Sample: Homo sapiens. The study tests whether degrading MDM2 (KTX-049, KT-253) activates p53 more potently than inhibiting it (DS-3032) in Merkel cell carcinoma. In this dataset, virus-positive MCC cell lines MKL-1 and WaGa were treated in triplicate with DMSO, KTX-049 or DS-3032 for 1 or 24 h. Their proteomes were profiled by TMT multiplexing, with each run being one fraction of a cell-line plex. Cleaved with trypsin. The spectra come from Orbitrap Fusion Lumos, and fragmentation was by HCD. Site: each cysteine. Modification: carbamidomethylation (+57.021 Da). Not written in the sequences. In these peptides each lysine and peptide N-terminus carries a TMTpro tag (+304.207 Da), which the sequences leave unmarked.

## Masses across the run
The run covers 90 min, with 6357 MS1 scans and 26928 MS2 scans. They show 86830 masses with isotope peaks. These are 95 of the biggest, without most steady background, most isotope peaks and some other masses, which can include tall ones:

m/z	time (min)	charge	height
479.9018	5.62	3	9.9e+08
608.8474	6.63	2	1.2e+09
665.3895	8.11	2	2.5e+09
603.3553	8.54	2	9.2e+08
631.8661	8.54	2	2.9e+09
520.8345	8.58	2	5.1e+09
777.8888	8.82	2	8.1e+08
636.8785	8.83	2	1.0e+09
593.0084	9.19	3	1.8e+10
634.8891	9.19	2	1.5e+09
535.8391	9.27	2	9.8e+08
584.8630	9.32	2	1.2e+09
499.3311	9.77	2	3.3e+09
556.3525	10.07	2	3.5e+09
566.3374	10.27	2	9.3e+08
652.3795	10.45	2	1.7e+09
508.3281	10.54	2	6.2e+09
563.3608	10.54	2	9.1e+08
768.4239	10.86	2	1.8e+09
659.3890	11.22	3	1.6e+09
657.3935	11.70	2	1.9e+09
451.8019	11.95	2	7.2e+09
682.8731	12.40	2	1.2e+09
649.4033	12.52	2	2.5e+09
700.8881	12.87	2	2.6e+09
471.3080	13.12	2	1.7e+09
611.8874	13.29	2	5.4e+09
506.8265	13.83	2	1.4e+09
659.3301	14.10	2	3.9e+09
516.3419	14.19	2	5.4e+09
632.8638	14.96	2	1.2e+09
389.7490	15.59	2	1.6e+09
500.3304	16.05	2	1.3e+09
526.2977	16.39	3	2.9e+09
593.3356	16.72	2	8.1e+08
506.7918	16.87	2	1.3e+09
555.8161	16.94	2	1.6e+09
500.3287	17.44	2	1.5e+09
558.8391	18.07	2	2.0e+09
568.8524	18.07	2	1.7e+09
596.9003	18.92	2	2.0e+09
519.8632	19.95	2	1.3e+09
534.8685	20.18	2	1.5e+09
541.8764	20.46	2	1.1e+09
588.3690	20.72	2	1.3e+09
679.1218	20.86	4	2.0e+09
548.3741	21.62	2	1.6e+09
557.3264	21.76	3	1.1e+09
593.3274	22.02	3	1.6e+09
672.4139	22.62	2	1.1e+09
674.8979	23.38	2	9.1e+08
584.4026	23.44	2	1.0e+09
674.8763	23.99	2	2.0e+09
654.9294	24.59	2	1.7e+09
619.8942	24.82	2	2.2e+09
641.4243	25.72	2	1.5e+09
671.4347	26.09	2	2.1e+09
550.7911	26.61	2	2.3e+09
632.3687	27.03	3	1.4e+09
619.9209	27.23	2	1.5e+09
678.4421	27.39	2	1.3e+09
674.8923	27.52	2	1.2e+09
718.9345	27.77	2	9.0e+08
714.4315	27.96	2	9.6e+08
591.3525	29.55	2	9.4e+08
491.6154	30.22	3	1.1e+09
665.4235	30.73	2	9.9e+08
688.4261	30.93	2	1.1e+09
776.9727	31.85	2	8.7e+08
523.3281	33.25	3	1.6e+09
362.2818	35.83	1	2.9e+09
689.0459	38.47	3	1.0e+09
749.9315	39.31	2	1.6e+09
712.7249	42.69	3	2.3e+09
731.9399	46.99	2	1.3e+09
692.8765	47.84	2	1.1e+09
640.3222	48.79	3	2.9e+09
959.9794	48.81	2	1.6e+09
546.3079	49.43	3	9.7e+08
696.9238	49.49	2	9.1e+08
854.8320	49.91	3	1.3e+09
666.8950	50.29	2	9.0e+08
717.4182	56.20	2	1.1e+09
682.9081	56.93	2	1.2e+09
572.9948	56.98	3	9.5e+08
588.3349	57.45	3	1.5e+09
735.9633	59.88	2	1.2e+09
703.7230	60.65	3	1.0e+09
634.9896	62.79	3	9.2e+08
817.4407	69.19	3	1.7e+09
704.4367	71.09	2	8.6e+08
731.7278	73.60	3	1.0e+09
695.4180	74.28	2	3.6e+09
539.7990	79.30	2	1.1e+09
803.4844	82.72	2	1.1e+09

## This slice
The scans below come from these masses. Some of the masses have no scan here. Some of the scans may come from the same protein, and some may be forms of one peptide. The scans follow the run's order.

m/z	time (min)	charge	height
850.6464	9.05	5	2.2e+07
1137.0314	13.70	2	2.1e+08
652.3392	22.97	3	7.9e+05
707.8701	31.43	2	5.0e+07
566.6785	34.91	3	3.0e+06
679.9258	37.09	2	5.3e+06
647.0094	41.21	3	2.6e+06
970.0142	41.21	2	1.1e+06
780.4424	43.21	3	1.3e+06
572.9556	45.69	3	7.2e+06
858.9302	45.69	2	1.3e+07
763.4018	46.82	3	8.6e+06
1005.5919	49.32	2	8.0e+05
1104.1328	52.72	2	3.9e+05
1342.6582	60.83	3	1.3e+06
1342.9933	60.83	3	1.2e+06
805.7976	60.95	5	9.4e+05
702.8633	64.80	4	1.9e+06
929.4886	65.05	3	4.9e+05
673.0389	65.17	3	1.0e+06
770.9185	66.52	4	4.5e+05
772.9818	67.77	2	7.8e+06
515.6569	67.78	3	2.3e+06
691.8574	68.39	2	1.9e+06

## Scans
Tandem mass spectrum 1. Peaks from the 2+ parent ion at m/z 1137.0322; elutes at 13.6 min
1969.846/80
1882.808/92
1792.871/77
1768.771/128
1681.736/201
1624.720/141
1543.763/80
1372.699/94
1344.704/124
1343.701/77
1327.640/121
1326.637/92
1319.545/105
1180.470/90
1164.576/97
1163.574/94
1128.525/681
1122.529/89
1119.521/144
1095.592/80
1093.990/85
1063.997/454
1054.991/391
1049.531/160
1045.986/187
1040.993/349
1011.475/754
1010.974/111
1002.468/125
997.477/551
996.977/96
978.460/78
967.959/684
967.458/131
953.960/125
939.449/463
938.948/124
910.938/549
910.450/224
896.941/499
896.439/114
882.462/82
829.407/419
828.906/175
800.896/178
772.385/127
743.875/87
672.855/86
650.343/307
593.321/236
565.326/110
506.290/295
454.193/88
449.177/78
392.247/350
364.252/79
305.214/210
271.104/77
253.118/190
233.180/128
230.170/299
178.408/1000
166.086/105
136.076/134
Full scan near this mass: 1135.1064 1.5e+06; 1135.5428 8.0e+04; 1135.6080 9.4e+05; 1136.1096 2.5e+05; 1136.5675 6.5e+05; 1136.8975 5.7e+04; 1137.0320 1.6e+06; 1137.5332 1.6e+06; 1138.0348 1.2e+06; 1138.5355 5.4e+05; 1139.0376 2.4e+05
Proposed peptide: not identified

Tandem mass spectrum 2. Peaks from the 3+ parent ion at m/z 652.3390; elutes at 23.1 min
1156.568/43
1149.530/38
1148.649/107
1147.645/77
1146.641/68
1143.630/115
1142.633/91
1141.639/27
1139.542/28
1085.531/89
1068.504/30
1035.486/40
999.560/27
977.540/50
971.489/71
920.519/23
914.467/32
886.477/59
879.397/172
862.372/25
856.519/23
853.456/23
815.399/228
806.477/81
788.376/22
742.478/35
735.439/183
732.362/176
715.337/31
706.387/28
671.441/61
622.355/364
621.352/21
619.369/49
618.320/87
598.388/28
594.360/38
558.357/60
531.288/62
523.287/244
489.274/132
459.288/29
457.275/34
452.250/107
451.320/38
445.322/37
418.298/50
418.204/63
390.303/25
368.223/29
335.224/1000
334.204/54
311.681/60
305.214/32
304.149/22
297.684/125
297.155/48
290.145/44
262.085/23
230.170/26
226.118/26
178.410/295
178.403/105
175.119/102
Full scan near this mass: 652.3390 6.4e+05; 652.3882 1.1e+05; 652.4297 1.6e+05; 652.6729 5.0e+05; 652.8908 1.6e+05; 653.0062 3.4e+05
Proposed peptide: M[Oxidation]AVLANGVM[Oxidation]NSLQDR
Match probability: 99%
Fragment matches: 622.355 = b3, 523.287 = b2, 815.399 = y7-CH4SO, 735.439 = b4, 732.362 = y6, 879.397 = y7, 452.250 = b1, 175.119 = y1, 1085.531 = y10-CH4SO, 618.320 = y5, 806.477 = b5, 971.489 = y9-CH4SO, 418.204 = y3, 531.288 = y4, 671.441 = b4-CH4SO, 558.357 = b3-CH4SO, 977.540 = b7, 290.145 = y2, 1156.568 = y11-CH4SO, 1035.486 = y9, 1149.530 = y10, 594.360 = a3, 742.478 = b5-CH4SO, 914.467 = y8-CH4SO, 305.214 = whole tag, 715.337 = y6-NH3, 459.288 = b2-CH4SO, 862.372 = y7-NH3, 920.519 = b6, 856.519 = b6-CH4SO

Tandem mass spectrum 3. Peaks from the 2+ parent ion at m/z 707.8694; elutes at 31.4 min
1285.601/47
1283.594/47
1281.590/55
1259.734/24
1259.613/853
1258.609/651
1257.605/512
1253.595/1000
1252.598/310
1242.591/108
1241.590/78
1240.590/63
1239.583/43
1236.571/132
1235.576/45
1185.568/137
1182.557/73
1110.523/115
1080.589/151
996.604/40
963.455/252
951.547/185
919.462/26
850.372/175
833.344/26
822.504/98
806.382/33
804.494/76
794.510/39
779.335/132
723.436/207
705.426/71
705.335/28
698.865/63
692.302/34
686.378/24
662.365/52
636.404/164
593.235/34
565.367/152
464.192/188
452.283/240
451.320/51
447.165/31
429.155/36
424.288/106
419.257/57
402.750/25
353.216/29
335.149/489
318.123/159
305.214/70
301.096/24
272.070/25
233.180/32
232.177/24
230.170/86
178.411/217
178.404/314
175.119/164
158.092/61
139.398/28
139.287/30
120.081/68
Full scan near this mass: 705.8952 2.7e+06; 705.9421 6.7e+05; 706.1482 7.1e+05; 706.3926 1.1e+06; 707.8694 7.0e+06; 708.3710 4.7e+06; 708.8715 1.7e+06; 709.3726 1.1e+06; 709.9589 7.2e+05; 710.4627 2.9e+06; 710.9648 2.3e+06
Proposed peptide: FLASVEECR
Match probability: 99%
Fragment matches: 335.149 = y2, 963.455 = y8, 452.283 = b1, 723.436 = b4, 464.192 = y3, 951.547 = b6, 850.372 = y7, 636.404 = b3, 175.119 = y1, 318.123 = y2-NH3, 565.367 = b2, 1080.589 = b7, 779.335 = y6, 424.288 = a1, 822.504 = b5, 804.494 = b5-H2O, 705.426 = b4-H2O, 305.214 = whole tag, 120.081 = Imm-F, 698.865 = parent-H2O(2+), 158.092 = y1-NH3, 794.510 = a5, 593.235 = y4, 692.302 = y5, 447.165 = y3-NH3, 833.344 = y7-NH3

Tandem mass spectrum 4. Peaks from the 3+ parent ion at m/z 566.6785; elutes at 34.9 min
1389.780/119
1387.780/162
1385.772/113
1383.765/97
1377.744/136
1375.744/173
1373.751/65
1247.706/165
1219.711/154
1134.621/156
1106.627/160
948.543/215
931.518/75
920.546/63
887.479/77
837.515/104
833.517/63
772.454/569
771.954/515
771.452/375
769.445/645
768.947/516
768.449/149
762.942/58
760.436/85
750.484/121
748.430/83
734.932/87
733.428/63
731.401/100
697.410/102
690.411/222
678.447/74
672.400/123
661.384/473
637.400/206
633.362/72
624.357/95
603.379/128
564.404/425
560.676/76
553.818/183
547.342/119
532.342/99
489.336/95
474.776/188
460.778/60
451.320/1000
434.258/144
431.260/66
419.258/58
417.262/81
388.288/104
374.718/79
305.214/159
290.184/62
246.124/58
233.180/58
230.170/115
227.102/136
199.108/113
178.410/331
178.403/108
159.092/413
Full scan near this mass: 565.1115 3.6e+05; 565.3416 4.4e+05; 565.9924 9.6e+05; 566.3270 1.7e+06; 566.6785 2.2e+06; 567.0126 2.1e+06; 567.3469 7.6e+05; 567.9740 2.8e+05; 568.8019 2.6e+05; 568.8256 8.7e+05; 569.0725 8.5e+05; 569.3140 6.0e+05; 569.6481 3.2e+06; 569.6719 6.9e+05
Proposed peptide: RGETLSWLK
Match probability: 99%
Fragment matches: 451.320 = y1, 564.404 = y2, 159.092 = Imm-W, 948.543 = b6, 474.776 = b6(2+), 1247.706 = b8, 1106.627 = a7, 305.214 = whole tag, 1134.621 = b7, 1219.711 = y8-H2O, 750.484 = y3, 837.515 = y4, 731.401 = b4-NH3, 624.357 = b8(2+), 748.430 = b4, 374.718 = b4(2+), 560.676 = parent-H2O(3+), 931.518 = b6-NH3, 431.260 = b5(2+), 920.546 = a6, 419.258 = y4(2+)

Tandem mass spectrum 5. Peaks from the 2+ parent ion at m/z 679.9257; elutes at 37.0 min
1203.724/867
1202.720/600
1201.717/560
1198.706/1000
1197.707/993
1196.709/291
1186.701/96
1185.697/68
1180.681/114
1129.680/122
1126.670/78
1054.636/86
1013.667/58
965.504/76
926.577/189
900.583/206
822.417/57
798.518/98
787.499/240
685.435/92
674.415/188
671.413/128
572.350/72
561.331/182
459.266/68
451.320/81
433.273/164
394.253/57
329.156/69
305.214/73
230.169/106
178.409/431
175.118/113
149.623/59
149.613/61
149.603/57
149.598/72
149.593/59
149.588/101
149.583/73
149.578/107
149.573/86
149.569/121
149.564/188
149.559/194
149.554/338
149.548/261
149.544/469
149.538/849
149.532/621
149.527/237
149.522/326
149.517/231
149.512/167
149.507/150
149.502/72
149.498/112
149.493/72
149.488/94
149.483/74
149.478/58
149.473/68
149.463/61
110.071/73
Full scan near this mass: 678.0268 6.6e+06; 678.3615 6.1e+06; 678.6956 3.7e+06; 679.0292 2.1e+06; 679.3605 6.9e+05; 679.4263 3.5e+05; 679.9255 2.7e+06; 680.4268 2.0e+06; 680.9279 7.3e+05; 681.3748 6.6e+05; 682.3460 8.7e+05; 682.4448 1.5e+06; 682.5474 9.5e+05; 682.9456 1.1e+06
Proposed peptide: QQLLLLNGR
Match probability: 90%
Fragment matches: 787.499 = b4, 900.583 = b5, 926.577 = y8, 674.415 = b3, 561.331 = b2, 433.273 = b1, 671.413 = parent-NH3(2+), 175.118 = y1, 798.518 = y7, 685.435 = y6, 305.214 = whole tag, 572.350 = y5, 329.156 = y3-NH3, 459.266 = y4, 1013.667 = b6

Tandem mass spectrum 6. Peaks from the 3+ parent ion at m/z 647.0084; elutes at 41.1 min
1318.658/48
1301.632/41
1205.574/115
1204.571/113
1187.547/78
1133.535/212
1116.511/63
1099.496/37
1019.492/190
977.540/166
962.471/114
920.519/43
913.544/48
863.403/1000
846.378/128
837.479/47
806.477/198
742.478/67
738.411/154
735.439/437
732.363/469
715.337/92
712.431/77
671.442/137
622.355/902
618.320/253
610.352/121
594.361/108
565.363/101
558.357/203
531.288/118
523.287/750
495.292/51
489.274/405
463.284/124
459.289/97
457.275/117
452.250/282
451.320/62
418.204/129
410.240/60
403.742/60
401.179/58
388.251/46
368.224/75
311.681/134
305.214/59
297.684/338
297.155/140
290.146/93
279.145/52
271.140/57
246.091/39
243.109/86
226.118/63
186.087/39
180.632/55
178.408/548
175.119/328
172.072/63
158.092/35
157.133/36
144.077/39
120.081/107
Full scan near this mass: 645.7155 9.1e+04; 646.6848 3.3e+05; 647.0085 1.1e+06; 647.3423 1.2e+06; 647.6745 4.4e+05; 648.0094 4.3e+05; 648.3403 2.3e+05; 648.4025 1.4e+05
Compared with scan 2, the neutral mass is about 15.99 Da lighter. Shared peaks include scan 2's b6, b7, y1, y2, y3, y4, y5 and y6. Shifted by that mass: that scan's y7 to 863.403, y9 to 1019.492, y10 to 1133.535.
Proposed peptide: M[Oxidation]AVLANGVMNSLQDR
Match probability: 99%
Fragment matches: 863.403 = y7, 622.355 = b3, 523.287 = b2, 732.363 = y6, 735.439 = b4, 175.119 = y1, 452.250 = b1, 618.320 = y5, 1133.535 = y10, 558.357 = b3-CH4SO, 806.477 = b5, 1019.492 = y9, 977.540 = b7, 671.442 = b4-CH4SO, 418.204 = y3, 846.378 = y7-NH3, 531.288 = y4, 1205.574 = y11 M+1, 962.471 = y8, 1204.571 = y11, 594.361 = a3, 459.289 = b2-CH4SO, 290.146 = y2, 715.337 = y6-NH3, 243.109 = ANG internal, 1187.547 = y11-NH3, 742.478 = b5-CH4SO, 172.072 = NG internal, 1116.511 = y10-NH3, 305.214 = whole tag, 401.179 = y3-NH3, 271.140 = NGV internal, 495.292 = a2, 913.544 = b7-CH4SO, 920.519 = b6, 246.091 = MN internal, 144.077 = NG-CO internal, 186.087 = AN internal, 158.092 = y1-NH3

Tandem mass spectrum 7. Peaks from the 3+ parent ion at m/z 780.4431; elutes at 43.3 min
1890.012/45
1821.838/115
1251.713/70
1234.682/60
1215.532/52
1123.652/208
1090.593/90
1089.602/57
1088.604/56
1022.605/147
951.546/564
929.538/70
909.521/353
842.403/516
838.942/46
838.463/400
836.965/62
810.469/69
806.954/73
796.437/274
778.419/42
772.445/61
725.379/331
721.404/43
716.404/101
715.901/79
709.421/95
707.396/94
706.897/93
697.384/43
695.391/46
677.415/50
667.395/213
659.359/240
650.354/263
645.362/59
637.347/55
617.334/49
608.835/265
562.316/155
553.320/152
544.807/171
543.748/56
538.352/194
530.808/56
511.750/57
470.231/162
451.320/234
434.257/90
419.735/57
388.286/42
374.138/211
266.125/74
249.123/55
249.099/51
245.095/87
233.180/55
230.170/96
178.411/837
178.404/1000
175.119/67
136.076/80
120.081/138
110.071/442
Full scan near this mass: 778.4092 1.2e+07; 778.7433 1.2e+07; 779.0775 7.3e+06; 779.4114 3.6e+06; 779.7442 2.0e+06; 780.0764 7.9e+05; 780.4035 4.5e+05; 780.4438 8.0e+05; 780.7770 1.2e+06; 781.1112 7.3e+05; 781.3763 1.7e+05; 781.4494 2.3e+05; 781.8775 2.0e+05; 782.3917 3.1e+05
Proposed peptide: EQYILHQTLLEESK
Match probability: 99%
Fragment matches: 951.546 = b5, 110.071 = Imm-H, 838.463 = b4, 909.521 = y5, 725.379 = b3, 796.437 = y4, 608.835 = b7(2+), 650.354 = b8-H2O(2+), 659.359 = b8(2+), 451.320 = y1, 667.395 = y3, 1123.652 = y7, 538.352 = y2, 544.807 = b6(2+), 562.316 = b2, 553.320 = y7-H2O(2+), 1022.605 = y6, 716.404 = b9(2+) M+1, 707.396 = b9-NH3(2+), 706.897 = b9-H2O(2+), 434.257 = b1, 136.076 = Imm-Y, 715.901 = b9(2+), 266.125 = HQ internal, 1251.713 = y8, 810.469 = a4, 836.965 = b11(2+), 772.445 = b10(2+), 1234.682 = y8-NH3, 1089.602 = b6 M+1, 1088.604 = b6, 697.384 = a3

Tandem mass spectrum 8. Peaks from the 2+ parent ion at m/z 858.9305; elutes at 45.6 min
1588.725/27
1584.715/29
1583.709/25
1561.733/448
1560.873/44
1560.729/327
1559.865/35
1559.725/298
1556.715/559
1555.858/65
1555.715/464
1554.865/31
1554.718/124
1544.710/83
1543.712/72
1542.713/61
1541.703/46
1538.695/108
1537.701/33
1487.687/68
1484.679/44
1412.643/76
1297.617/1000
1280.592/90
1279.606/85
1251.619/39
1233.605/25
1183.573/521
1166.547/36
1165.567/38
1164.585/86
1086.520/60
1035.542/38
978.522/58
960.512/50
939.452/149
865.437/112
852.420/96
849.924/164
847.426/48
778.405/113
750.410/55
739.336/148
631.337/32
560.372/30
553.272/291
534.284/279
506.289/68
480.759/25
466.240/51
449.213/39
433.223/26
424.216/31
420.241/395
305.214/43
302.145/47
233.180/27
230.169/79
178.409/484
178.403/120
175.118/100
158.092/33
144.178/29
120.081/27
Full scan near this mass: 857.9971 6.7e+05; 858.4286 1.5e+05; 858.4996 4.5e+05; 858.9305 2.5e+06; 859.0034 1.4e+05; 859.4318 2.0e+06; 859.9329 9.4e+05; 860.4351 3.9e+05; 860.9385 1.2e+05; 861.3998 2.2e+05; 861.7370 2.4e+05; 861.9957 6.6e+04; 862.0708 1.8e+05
Proposed peptide: DNPFSLGESFGSR
Match probability: 99%
Fragment matches: 1297.617 = y12, 1183.573 = y11, 420.241 = b1, 553.272 = y5, 534.284 = b2, 849.924 = parent-H2O(2+), 939.452 = y9, 739.336 = y7, 778.405 = b4, 865.437 = b5, 175.118 = y1, 852.420 = y8, 1280.592 = y12-NH3, 1164.585 = b8, 1279.606 = y12-H2O, 506.289 = a2, 1086.520 = y10, 978.522 = b6, 750.410 = a4, 466.240 = y4, 960.512 = b6-H2O, 847.426 = b5-H2O, 302.145 = y3-NH3, 305.214 = whole tag, 1251.619 = b9, 449.213 = y4-NH3, 1165.567 = y11-H2O, 1035.542 = b7, 1166.547 = y11-NH3, 158.092 = y1-NH3, 631.337 = b3, 120.081 = Imm-F, 1233.605 = b9-H2O

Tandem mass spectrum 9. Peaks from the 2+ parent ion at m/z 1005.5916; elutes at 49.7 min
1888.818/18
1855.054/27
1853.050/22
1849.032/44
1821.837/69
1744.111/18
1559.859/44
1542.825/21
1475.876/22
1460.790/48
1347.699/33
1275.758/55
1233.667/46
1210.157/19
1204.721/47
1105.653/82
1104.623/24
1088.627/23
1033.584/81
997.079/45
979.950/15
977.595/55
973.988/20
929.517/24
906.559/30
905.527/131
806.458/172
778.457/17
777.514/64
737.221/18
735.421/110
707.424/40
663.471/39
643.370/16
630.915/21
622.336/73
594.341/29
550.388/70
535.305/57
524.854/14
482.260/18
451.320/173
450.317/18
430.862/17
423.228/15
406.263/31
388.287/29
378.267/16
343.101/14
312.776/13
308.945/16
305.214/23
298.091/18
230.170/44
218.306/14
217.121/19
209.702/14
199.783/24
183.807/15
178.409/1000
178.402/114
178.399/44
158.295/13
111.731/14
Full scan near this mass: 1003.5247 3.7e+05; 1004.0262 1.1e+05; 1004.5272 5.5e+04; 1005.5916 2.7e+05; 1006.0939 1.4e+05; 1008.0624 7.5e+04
Proposed peptide: TESIAVQAENLVK
Match probability: 99%
Fragment matches: 451.320 = y1, 806.458 = b5, 905.527 = b6, 735.421 = b4, 1105.653 = y7, 1033.584 = b7, 622.336 = b3, 550.388 = y2, 777.514 = y4, 535.305 = b2, 1275.758 = y9, 977.595 = y6, 1460.790 = b11, 1204.721 = y8, 1233.667 = b9, 997.079 = parent-NH3(2+), 1559.859 = b12, 707.424 = a4, 663.471 = y3, 1347.699 = b10, 406.263 = b1, 906.559 = y5, 594.341 = a3, 1104.623 = b8, 1088.627 = y7-NH3, 305.214 = whole tag, 1475.876 = y11, 1542.825 = b12-NH3, 778.457 = a5, 378.267 = a1

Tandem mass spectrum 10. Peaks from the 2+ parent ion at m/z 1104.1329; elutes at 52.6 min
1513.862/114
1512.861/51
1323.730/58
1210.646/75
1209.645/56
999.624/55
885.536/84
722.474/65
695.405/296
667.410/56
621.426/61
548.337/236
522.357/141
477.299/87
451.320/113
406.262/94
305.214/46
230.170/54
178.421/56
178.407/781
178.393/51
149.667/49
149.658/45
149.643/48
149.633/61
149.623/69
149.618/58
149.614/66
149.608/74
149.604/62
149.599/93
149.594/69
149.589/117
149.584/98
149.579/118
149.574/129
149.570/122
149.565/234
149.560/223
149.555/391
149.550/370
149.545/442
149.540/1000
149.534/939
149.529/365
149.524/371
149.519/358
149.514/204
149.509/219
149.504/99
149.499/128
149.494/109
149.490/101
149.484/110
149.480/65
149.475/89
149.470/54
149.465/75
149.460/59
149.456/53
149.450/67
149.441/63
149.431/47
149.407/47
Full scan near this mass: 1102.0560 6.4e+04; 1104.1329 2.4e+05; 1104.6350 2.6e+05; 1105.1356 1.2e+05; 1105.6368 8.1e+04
Proposed peptide: TAAFPSSSGVIYTVAK
Match probability: 90%
Fragment matches: 695.405 = b4, 548.337 = b3, 522.357 = y2, 451.320 = y1, 406.262 = b1, 477.299 = b2, 885.536 = y5, 1210.646 = b10 M+1, 722.474 = y4, 621.426 = y3, 1209.645 = b10, 667.410 = a4, 1512.861 = y12, 305.214 = whole tag

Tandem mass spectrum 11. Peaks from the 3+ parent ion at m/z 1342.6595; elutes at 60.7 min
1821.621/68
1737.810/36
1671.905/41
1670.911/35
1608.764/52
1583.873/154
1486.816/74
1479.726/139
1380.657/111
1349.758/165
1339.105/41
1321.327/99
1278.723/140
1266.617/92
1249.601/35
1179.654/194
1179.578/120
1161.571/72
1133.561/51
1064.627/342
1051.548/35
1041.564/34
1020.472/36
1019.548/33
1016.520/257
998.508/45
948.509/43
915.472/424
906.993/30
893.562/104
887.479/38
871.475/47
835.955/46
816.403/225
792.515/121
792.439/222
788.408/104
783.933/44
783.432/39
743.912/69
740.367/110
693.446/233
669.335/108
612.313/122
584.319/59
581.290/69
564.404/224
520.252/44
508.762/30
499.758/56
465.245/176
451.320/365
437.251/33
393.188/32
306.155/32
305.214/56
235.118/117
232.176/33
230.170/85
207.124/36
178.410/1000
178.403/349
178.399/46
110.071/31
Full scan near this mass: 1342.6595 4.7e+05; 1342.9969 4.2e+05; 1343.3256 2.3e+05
Proposed peptide: CFGFVTYSNVEEADAAM[Oxidation]AASPHAVDGNTVELK at M+1
Match probability: 99%
Fragment matches: 915.472 = b5, 451.320 = y1, 1064.627 = y7, 1016.520 = b6, 693.446 = y3, 816.403 = b4, 564.404 = y2, 792.439 = y12(2+), 1179.654 = y8, 465.245 = b1, 1349.758 = y10, 1583.873 = y12, 1278.723 = y9, 1479.726 = b10, 612.313 = b2, 792.515 = y4, 1179.578 = b7, 235.118 = PH internal, 1380.657 = b9, 669.335 = b3, 788.408 = a4, 893.562 = y5, 1266.617 = b8, 1486.816 = y11, 1161.571 = b7-H2O, 743.912 = y11(2+), 584.319 = a2, 305.214 = whole tag, 1608.764 = b11, 871.475 = y14(2+), 835.955 = y13(2+), 998.508 = b6-H2O, 783.933 = y12-NH3(2+), 520.252 = PHAVD internal, 1671.905 = y13 M+1, 783.432 = y12-H2O(2+), 887.479 = a5, 207.124 = PH-CO internal, 1737.810 = b12, 1670.911 = y13, 1051.548 = y18(2+), 1019.548 = y18-CH4SO(2+), 437.251 = a1, 393.188 = ASPH internal, 306.155 = PHA internal, 110.071 = Imm-H, 906.993 = y15(2+)

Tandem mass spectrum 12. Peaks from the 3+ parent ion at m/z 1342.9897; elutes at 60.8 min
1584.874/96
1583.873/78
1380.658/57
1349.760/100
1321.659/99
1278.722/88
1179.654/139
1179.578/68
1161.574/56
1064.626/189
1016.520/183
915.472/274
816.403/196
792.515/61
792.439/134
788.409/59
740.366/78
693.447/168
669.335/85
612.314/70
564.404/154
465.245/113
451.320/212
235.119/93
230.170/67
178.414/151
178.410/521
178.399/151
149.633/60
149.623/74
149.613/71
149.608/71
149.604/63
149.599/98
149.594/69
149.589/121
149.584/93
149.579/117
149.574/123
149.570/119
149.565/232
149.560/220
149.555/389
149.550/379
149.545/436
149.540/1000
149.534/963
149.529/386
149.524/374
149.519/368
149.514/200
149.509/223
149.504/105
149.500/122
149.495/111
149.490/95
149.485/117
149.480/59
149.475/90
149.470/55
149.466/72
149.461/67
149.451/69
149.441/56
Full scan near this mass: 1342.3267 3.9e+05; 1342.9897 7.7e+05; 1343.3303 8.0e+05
Proposed peptide: CFGFVTYSNVEEADAAM[Oxidation]AASPHAVDGNTVELK at M+2
Match probability: 98%
Fragment matches: 915.472 = b5, 451.320 = y1, 816.403 = b4, 1064.626 = y7, 1016.520 = b6, 693.447 = y3, 564.404 = y2, 1179.654 = y8, 792.439 = y12(2+), 465.245 = b1, 1349.760 = y10, 1584.874 = y12 M+1, 1278.722 = y9, 669.335 = b3, 1583.873 = y12, 612.314 = b2, 1179.578 = b7, 792.515 = y4, 788.409 = a4, 1380.658 = b9, 1161.574 = b7-H2O

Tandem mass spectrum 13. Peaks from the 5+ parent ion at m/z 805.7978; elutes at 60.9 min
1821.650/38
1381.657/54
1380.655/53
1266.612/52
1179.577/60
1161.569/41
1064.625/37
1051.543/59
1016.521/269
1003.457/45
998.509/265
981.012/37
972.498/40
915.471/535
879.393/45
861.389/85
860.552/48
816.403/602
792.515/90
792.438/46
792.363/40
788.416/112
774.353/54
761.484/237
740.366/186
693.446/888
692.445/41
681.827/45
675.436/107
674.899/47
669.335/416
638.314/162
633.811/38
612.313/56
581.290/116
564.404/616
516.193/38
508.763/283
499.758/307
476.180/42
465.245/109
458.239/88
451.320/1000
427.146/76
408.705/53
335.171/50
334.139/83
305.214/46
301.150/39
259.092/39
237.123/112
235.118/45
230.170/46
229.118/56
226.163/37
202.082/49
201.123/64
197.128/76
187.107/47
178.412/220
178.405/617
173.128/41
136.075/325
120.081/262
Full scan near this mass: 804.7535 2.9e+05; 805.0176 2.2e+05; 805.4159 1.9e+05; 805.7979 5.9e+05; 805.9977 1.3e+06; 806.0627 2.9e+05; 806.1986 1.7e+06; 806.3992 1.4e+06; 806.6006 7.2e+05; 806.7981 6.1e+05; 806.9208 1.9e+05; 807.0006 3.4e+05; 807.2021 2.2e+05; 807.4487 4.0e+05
Proposed peptide: CFGFVTYSNVEEADAAM[Oxidation]AASPHAVDGNTVELK
Match probability: 99%
Fragment matches: 451.320 = y1, 693.446 = y3, 564.404 = y2, 816.403 = b4, 915.471 = b5, 669.335 = b3, 136.075 = Imm-Y, 1016.521 = b6, 998.509 = b6-H2O, 120.081 = Imm-F, 465.245 = b1, 675.436 = y3-H2O, 792.515 = y4, 201.123 = VT internal, 1179.577 = b7, 1051.543 = y18(2+), 229.118 = VE internal, 612.313 = b2, 1381.657 = b9 M+1, 1380.655 = b9, 1266.612 = b8, 202.082 = SN internal, 305.214 = whole tag, 792.438 = y12(2+), 235.118 = PH internal, 1161.569 = b7-H2O, 173.128 = VT-CO internal, 259.092 = EE internal, 301.150 = SNV internal, 226.163 = y1(2+), 1064.625 = y7

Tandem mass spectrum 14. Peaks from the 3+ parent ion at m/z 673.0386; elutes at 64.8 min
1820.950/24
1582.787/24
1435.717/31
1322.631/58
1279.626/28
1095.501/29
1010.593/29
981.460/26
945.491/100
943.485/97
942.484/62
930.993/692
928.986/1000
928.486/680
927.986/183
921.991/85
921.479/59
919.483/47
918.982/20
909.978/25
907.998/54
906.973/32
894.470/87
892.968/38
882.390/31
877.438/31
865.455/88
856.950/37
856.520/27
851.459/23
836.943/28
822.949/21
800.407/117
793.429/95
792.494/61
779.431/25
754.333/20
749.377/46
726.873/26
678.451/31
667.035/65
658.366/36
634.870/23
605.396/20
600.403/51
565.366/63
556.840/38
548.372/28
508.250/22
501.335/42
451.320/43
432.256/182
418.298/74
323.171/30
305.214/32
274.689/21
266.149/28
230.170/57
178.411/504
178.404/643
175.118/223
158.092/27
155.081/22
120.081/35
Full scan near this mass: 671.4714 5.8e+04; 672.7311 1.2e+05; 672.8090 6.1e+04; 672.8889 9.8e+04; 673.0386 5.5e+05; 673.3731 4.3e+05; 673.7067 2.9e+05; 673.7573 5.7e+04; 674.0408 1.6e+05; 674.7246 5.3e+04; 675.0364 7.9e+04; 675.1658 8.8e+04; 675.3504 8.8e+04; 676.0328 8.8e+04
Proposed peptide: unassigned

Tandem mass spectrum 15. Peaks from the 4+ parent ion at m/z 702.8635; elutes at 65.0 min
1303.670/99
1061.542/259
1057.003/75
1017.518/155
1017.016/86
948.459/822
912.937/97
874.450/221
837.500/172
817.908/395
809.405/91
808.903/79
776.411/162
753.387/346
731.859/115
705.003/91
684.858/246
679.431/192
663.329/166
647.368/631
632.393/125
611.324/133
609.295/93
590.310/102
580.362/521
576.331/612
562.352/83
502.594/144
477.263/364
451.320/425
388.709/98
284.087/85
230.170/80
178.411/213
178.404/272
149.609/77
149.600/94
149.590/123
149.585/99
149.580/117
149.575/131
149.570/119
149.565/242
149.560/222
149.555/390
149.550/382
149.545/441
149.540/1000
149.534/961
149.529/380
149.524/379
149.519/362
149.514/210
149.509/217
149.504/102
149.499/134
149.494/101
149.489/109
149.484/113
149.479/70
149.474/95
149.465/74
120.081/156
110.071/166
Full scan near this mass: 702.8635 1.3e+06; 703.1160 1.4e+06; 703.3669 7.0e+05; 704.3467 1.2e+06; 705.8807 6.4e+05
Proposed peptide: no reliable match

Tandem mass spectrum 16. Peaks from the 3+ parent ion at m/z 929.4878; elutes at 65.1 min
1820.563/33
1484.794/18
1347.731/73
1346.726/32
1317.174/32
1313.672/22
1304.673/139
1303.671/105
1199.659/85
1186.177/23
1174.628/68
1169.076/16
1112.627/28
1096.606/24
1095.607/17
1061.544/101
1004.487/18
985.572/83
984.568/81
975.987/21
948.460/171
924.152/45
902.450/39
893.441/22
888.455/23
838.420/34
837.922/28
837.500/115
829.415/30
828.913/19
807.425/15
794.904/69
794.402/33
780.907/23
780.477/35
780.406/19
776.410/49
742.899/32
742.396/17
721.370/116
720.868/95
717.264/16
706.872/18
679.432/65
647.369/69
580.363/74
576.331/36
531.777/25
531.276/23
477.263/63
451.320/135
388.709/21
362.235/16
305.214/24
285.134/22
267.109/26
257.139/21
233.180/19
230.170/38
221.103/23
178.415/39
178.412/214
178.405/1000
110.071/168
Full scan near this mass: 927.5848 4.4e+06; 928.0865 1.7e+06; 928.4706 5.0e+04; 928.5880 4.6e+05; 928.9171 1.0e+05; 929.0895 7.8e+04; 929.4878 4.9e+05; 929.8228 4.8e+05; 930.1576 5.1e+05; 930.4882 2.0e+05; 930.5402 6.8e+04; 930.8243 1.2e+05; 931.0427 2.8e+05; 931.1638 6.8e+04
Proposed peptide: GDVAEGDLIEHFSQFGTVEK
Match probability: 99%
Fragment matches: 948.460 = b7, 110.071 = Imm-H, 1304.673 = b10 M+1, 451.320 = y1, 721.370 = b11(2+) M+1, 837.500 = y5, 1303.671 = b10, 1061.544 = b8, 720.868 = b11(2+), 1199.659 = y8, 985.572 = y6 M+1, 984.568 = y6, 580.363 = y2, 647.369 = b4, 1174.628 = b9, 679.432 = y3, 477.263 = b2, 776.410 = b5, 576.331 = b3, 780.477 = y4, 838.420 = b13(2+) M+1, 794.402 = b12(2+), 1346.726 = y9, 829.415 = b13-H2O(2+) M+1, 1112.627 = y7, 837.922 = b13(2+), 267.109 = EH internal, 305.214 = whole tag, 893.441 = b14-NH3(2+), 285.134 = HF internal, 257.139 = HF-CO internal, 828.913 = b13-H2O(2+), 742.396 = y10(2+), 1095.607 = y7-NH3, 362.235 = b1

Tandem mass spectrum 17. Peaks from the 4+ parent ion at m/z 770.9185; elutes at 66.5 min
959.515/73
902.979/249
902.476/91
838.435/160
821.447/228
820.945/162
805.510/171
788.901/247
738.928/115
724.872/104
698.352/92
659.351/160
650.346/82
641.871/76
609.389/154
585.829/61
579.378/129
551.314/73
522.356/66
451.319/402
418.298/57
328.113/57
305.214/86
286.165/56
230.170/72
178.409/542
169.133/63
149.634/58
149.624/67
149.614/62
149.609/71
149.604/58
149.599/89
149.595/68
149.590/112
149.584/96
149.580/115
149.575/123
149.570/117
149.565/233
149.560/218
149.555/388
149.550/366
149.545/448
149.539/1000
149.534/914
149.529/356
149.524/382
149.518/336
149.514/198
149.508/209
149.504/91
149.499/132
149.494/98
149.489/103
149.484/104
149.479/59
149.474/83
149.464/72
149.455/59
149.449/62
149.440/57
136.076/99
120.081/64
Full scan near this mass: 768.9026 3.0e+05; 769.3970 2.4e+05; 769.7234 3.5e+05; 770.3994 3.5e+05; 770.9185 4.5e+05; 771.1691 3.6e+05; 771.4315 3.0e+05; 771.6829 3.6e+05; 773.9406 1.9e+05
Proposed peptide: SSVSHSVLSEMQVIEQETPVSAK
Match probability: 90%
Fragment matches: 451.319 = y1, 788.901 = b12(2+), 805.510 = y5, 838.435 = b13(2+), 659.351 = b10(2+), 609.389 = y3, 724.872 = b11(2+), 305.214 = whole tag, 650.346 = b10-H2O(2+), 551.314 = b8(2+), 522.356 = y2, 585.829 = b9-H2O(2+)

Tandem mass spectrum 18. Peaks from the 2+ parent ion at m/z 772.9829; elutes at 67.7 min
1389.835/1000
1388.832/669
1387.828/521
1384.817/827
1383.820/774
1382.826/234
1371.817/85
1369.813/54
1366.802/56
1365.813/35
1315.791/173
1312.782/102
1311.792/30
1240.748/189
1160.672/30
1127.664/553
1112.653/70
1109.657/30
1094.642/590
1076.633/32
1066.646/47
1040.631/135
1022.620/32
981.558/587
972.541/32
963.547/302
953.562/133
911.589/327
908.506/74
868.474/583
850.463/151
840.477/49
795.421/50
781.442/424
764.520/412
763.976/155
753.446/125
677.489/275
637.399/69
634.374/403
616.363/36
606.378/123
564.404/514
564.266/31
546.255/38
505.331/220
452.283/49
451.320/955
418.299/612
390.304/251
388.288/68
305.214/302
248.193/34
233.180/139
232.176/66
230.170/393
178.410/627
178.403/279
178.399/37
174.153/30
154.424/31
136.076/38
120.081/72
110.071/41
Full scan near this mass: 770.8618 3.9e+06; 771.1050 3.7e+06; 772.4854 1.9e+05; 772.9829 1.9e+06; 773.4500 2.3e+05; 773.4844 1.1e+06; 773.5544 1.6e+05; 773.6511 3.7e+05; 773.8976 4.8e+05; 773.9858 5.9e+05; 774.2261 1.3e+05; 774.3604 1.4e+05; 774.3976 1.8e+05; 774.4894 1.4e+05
Proposed peptide: LSEFSLLK
Match probability: 99%
Fragment matches: 451.320 = y1, 418.299 = b1, 1094.642 = b7, 981.558 = b6, 868.474 = b5, 1127.664 = y7, 564.404 = y2, 781.442 = b4, 764.520 = y4, 634.374 = b3, 911.589 = y5, 305.214 = whole tag, 963.547 = b6-H2O, 677.489 = y3, 390.304 = a1, 505.331 = b2, 763.976 = parent-H2O(2+), 850.463 = b5-H2O, 1040.631 = y6, 953.562 = a6, 753.446 = a4, 606.378 = a3, 120.081 = Imm-F, 840.477 = a5, 1066.646 = a7, 616.363 = b3-H2O, 1022.620 = y6-H2O, 1076.633 = b7-H2O, 1109.657 = y7-H2O

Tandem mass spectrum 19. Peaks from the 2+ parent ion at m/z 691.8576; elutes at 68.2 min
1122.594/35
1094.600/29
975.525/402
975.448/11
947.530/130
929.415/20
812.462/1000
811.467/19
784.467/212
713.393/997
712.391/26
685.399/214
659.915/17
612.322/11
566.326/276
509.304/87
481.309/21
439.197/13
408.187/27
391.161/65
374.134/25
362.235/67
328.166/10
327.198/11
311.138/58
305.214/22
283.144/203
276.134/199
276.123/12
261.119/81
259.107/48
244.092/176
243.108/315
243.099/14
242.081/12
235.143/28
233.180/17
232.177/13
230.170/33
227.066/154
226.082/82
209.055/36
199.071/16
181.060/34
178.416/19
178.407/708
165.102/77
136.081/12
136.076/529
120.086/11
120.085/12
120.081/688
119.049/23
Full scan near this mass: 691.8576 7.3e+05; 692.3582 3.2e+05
Proposed peptide: GFGFVYFQN
Match probability: 99%
Fragment matches: 812.462 = b5, 713.393 = b4, 120.081 = Imm-F, 136.076 = Imm-Y, 975.525 = b6, 243.108 = y2-H2O, 566.326 = b3, 685.399 = a4, 784.467 = a5, 283.144 = YF-CO internal, 276.134 = FQ internal, 244.092 = y2-NH3, 947.530 = a6, 509.304 = b2, 261.119 = y2, 362.235 = b1, 391.161 = y3-NH3, 311.138 = YF internal, 1122.594 = b7, 1094.600 = a7, 408.187 = y3, 305.214 = whole tag, 481.309 = a2, 439.197 = YFQ internal

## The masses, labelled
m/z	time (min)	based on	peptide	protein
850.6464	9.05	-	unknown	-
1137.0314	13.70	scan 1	unknown	-
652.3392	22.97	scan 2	M[Oxidation]AVLANGVM[Oxidation]NSLQDR	ARFGAP2
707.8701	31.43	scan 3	FLASVEECR	SYNE1
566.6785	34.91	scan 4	RGETLSWLK	SYNE1
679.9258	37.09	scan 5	QQLLLLNGR	SYNE1
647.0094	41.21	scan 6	M[Oxidation]AVLANGVMNSLQDR	ARFGAP2
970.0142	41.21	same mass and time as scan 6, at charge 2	M[Oxidation]AVLANGVMNSLQDR	ARFGAP2
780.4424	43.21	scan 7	EQYILHQTLLEESK	SYNE1
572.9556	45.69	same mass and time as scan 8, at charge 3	DNPFSLGESFGSR	ARFGAP2
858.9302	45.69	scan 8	DNPFSLGESFGSR	ARFGAP2
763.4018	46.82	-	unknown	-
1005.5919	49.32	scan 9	TESIAVQAENLVK	SYNE1
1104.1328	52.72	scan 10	TAAFPSSSGVIYTVAK	SYNE1
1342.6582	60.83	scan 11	CFGFVTYSNVEEADAAM[Oxidation]AASPHAVDGNTVELK at M+1	HNRNPA0
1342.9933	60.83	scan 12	CFGFVTYSNVEEADAAM[Oxidation]AASPHAVDGNTVELK at M+2	HNRNPA0
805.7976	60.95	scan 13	CFGFVTYSNVEEADAAM[Oxidation]AASPHAVDGNTVELK	HNRNPA0
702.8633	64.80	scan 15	unknown	-
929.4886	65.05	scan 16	GDVAEGDLIEHFSQFGTVEK	HNRNPA0
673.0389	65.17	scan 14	unknown	-
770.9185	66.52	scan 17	SSVSHSVLSEMQVIEQETPVSAK	ARFGAP2
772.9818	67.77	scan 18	LSEFSLLK	SYNE1
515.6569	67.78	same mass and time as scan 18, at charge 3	LSEFSLLK	SYNE1
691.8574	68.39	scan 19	GFGFVYFQN	HNRNPA0

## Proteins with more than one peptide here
- Scans 2, 6, 8 and 17: 3 peptides of ADP-ribosylation factor GTPase-activating protein 2 (ARFGAP2, Q8N6H7). These scans cover residues 314-336, 360-372 and 503-517 of its 521 residues.
- Scans 3, 4, 5, 7, 9, 10 and 18: 7 peptides of Nesprin-1 (SYNE1, Q8NF91). These scans cover residues 681-689, 1031-1039, 1177-1185, 1389-1401, 5124-5131, 5564-5577 and 8021-8036 of its 8797 residues.
- Scans 11, 12, 13, 16 and 19: 3 peptides of Heterogeneous nuclear ribonucleoprotein A0 (HNRNPA0, Q13151). These scans cover residues 49-80, 107-126 and 140-148 of its 305 residues.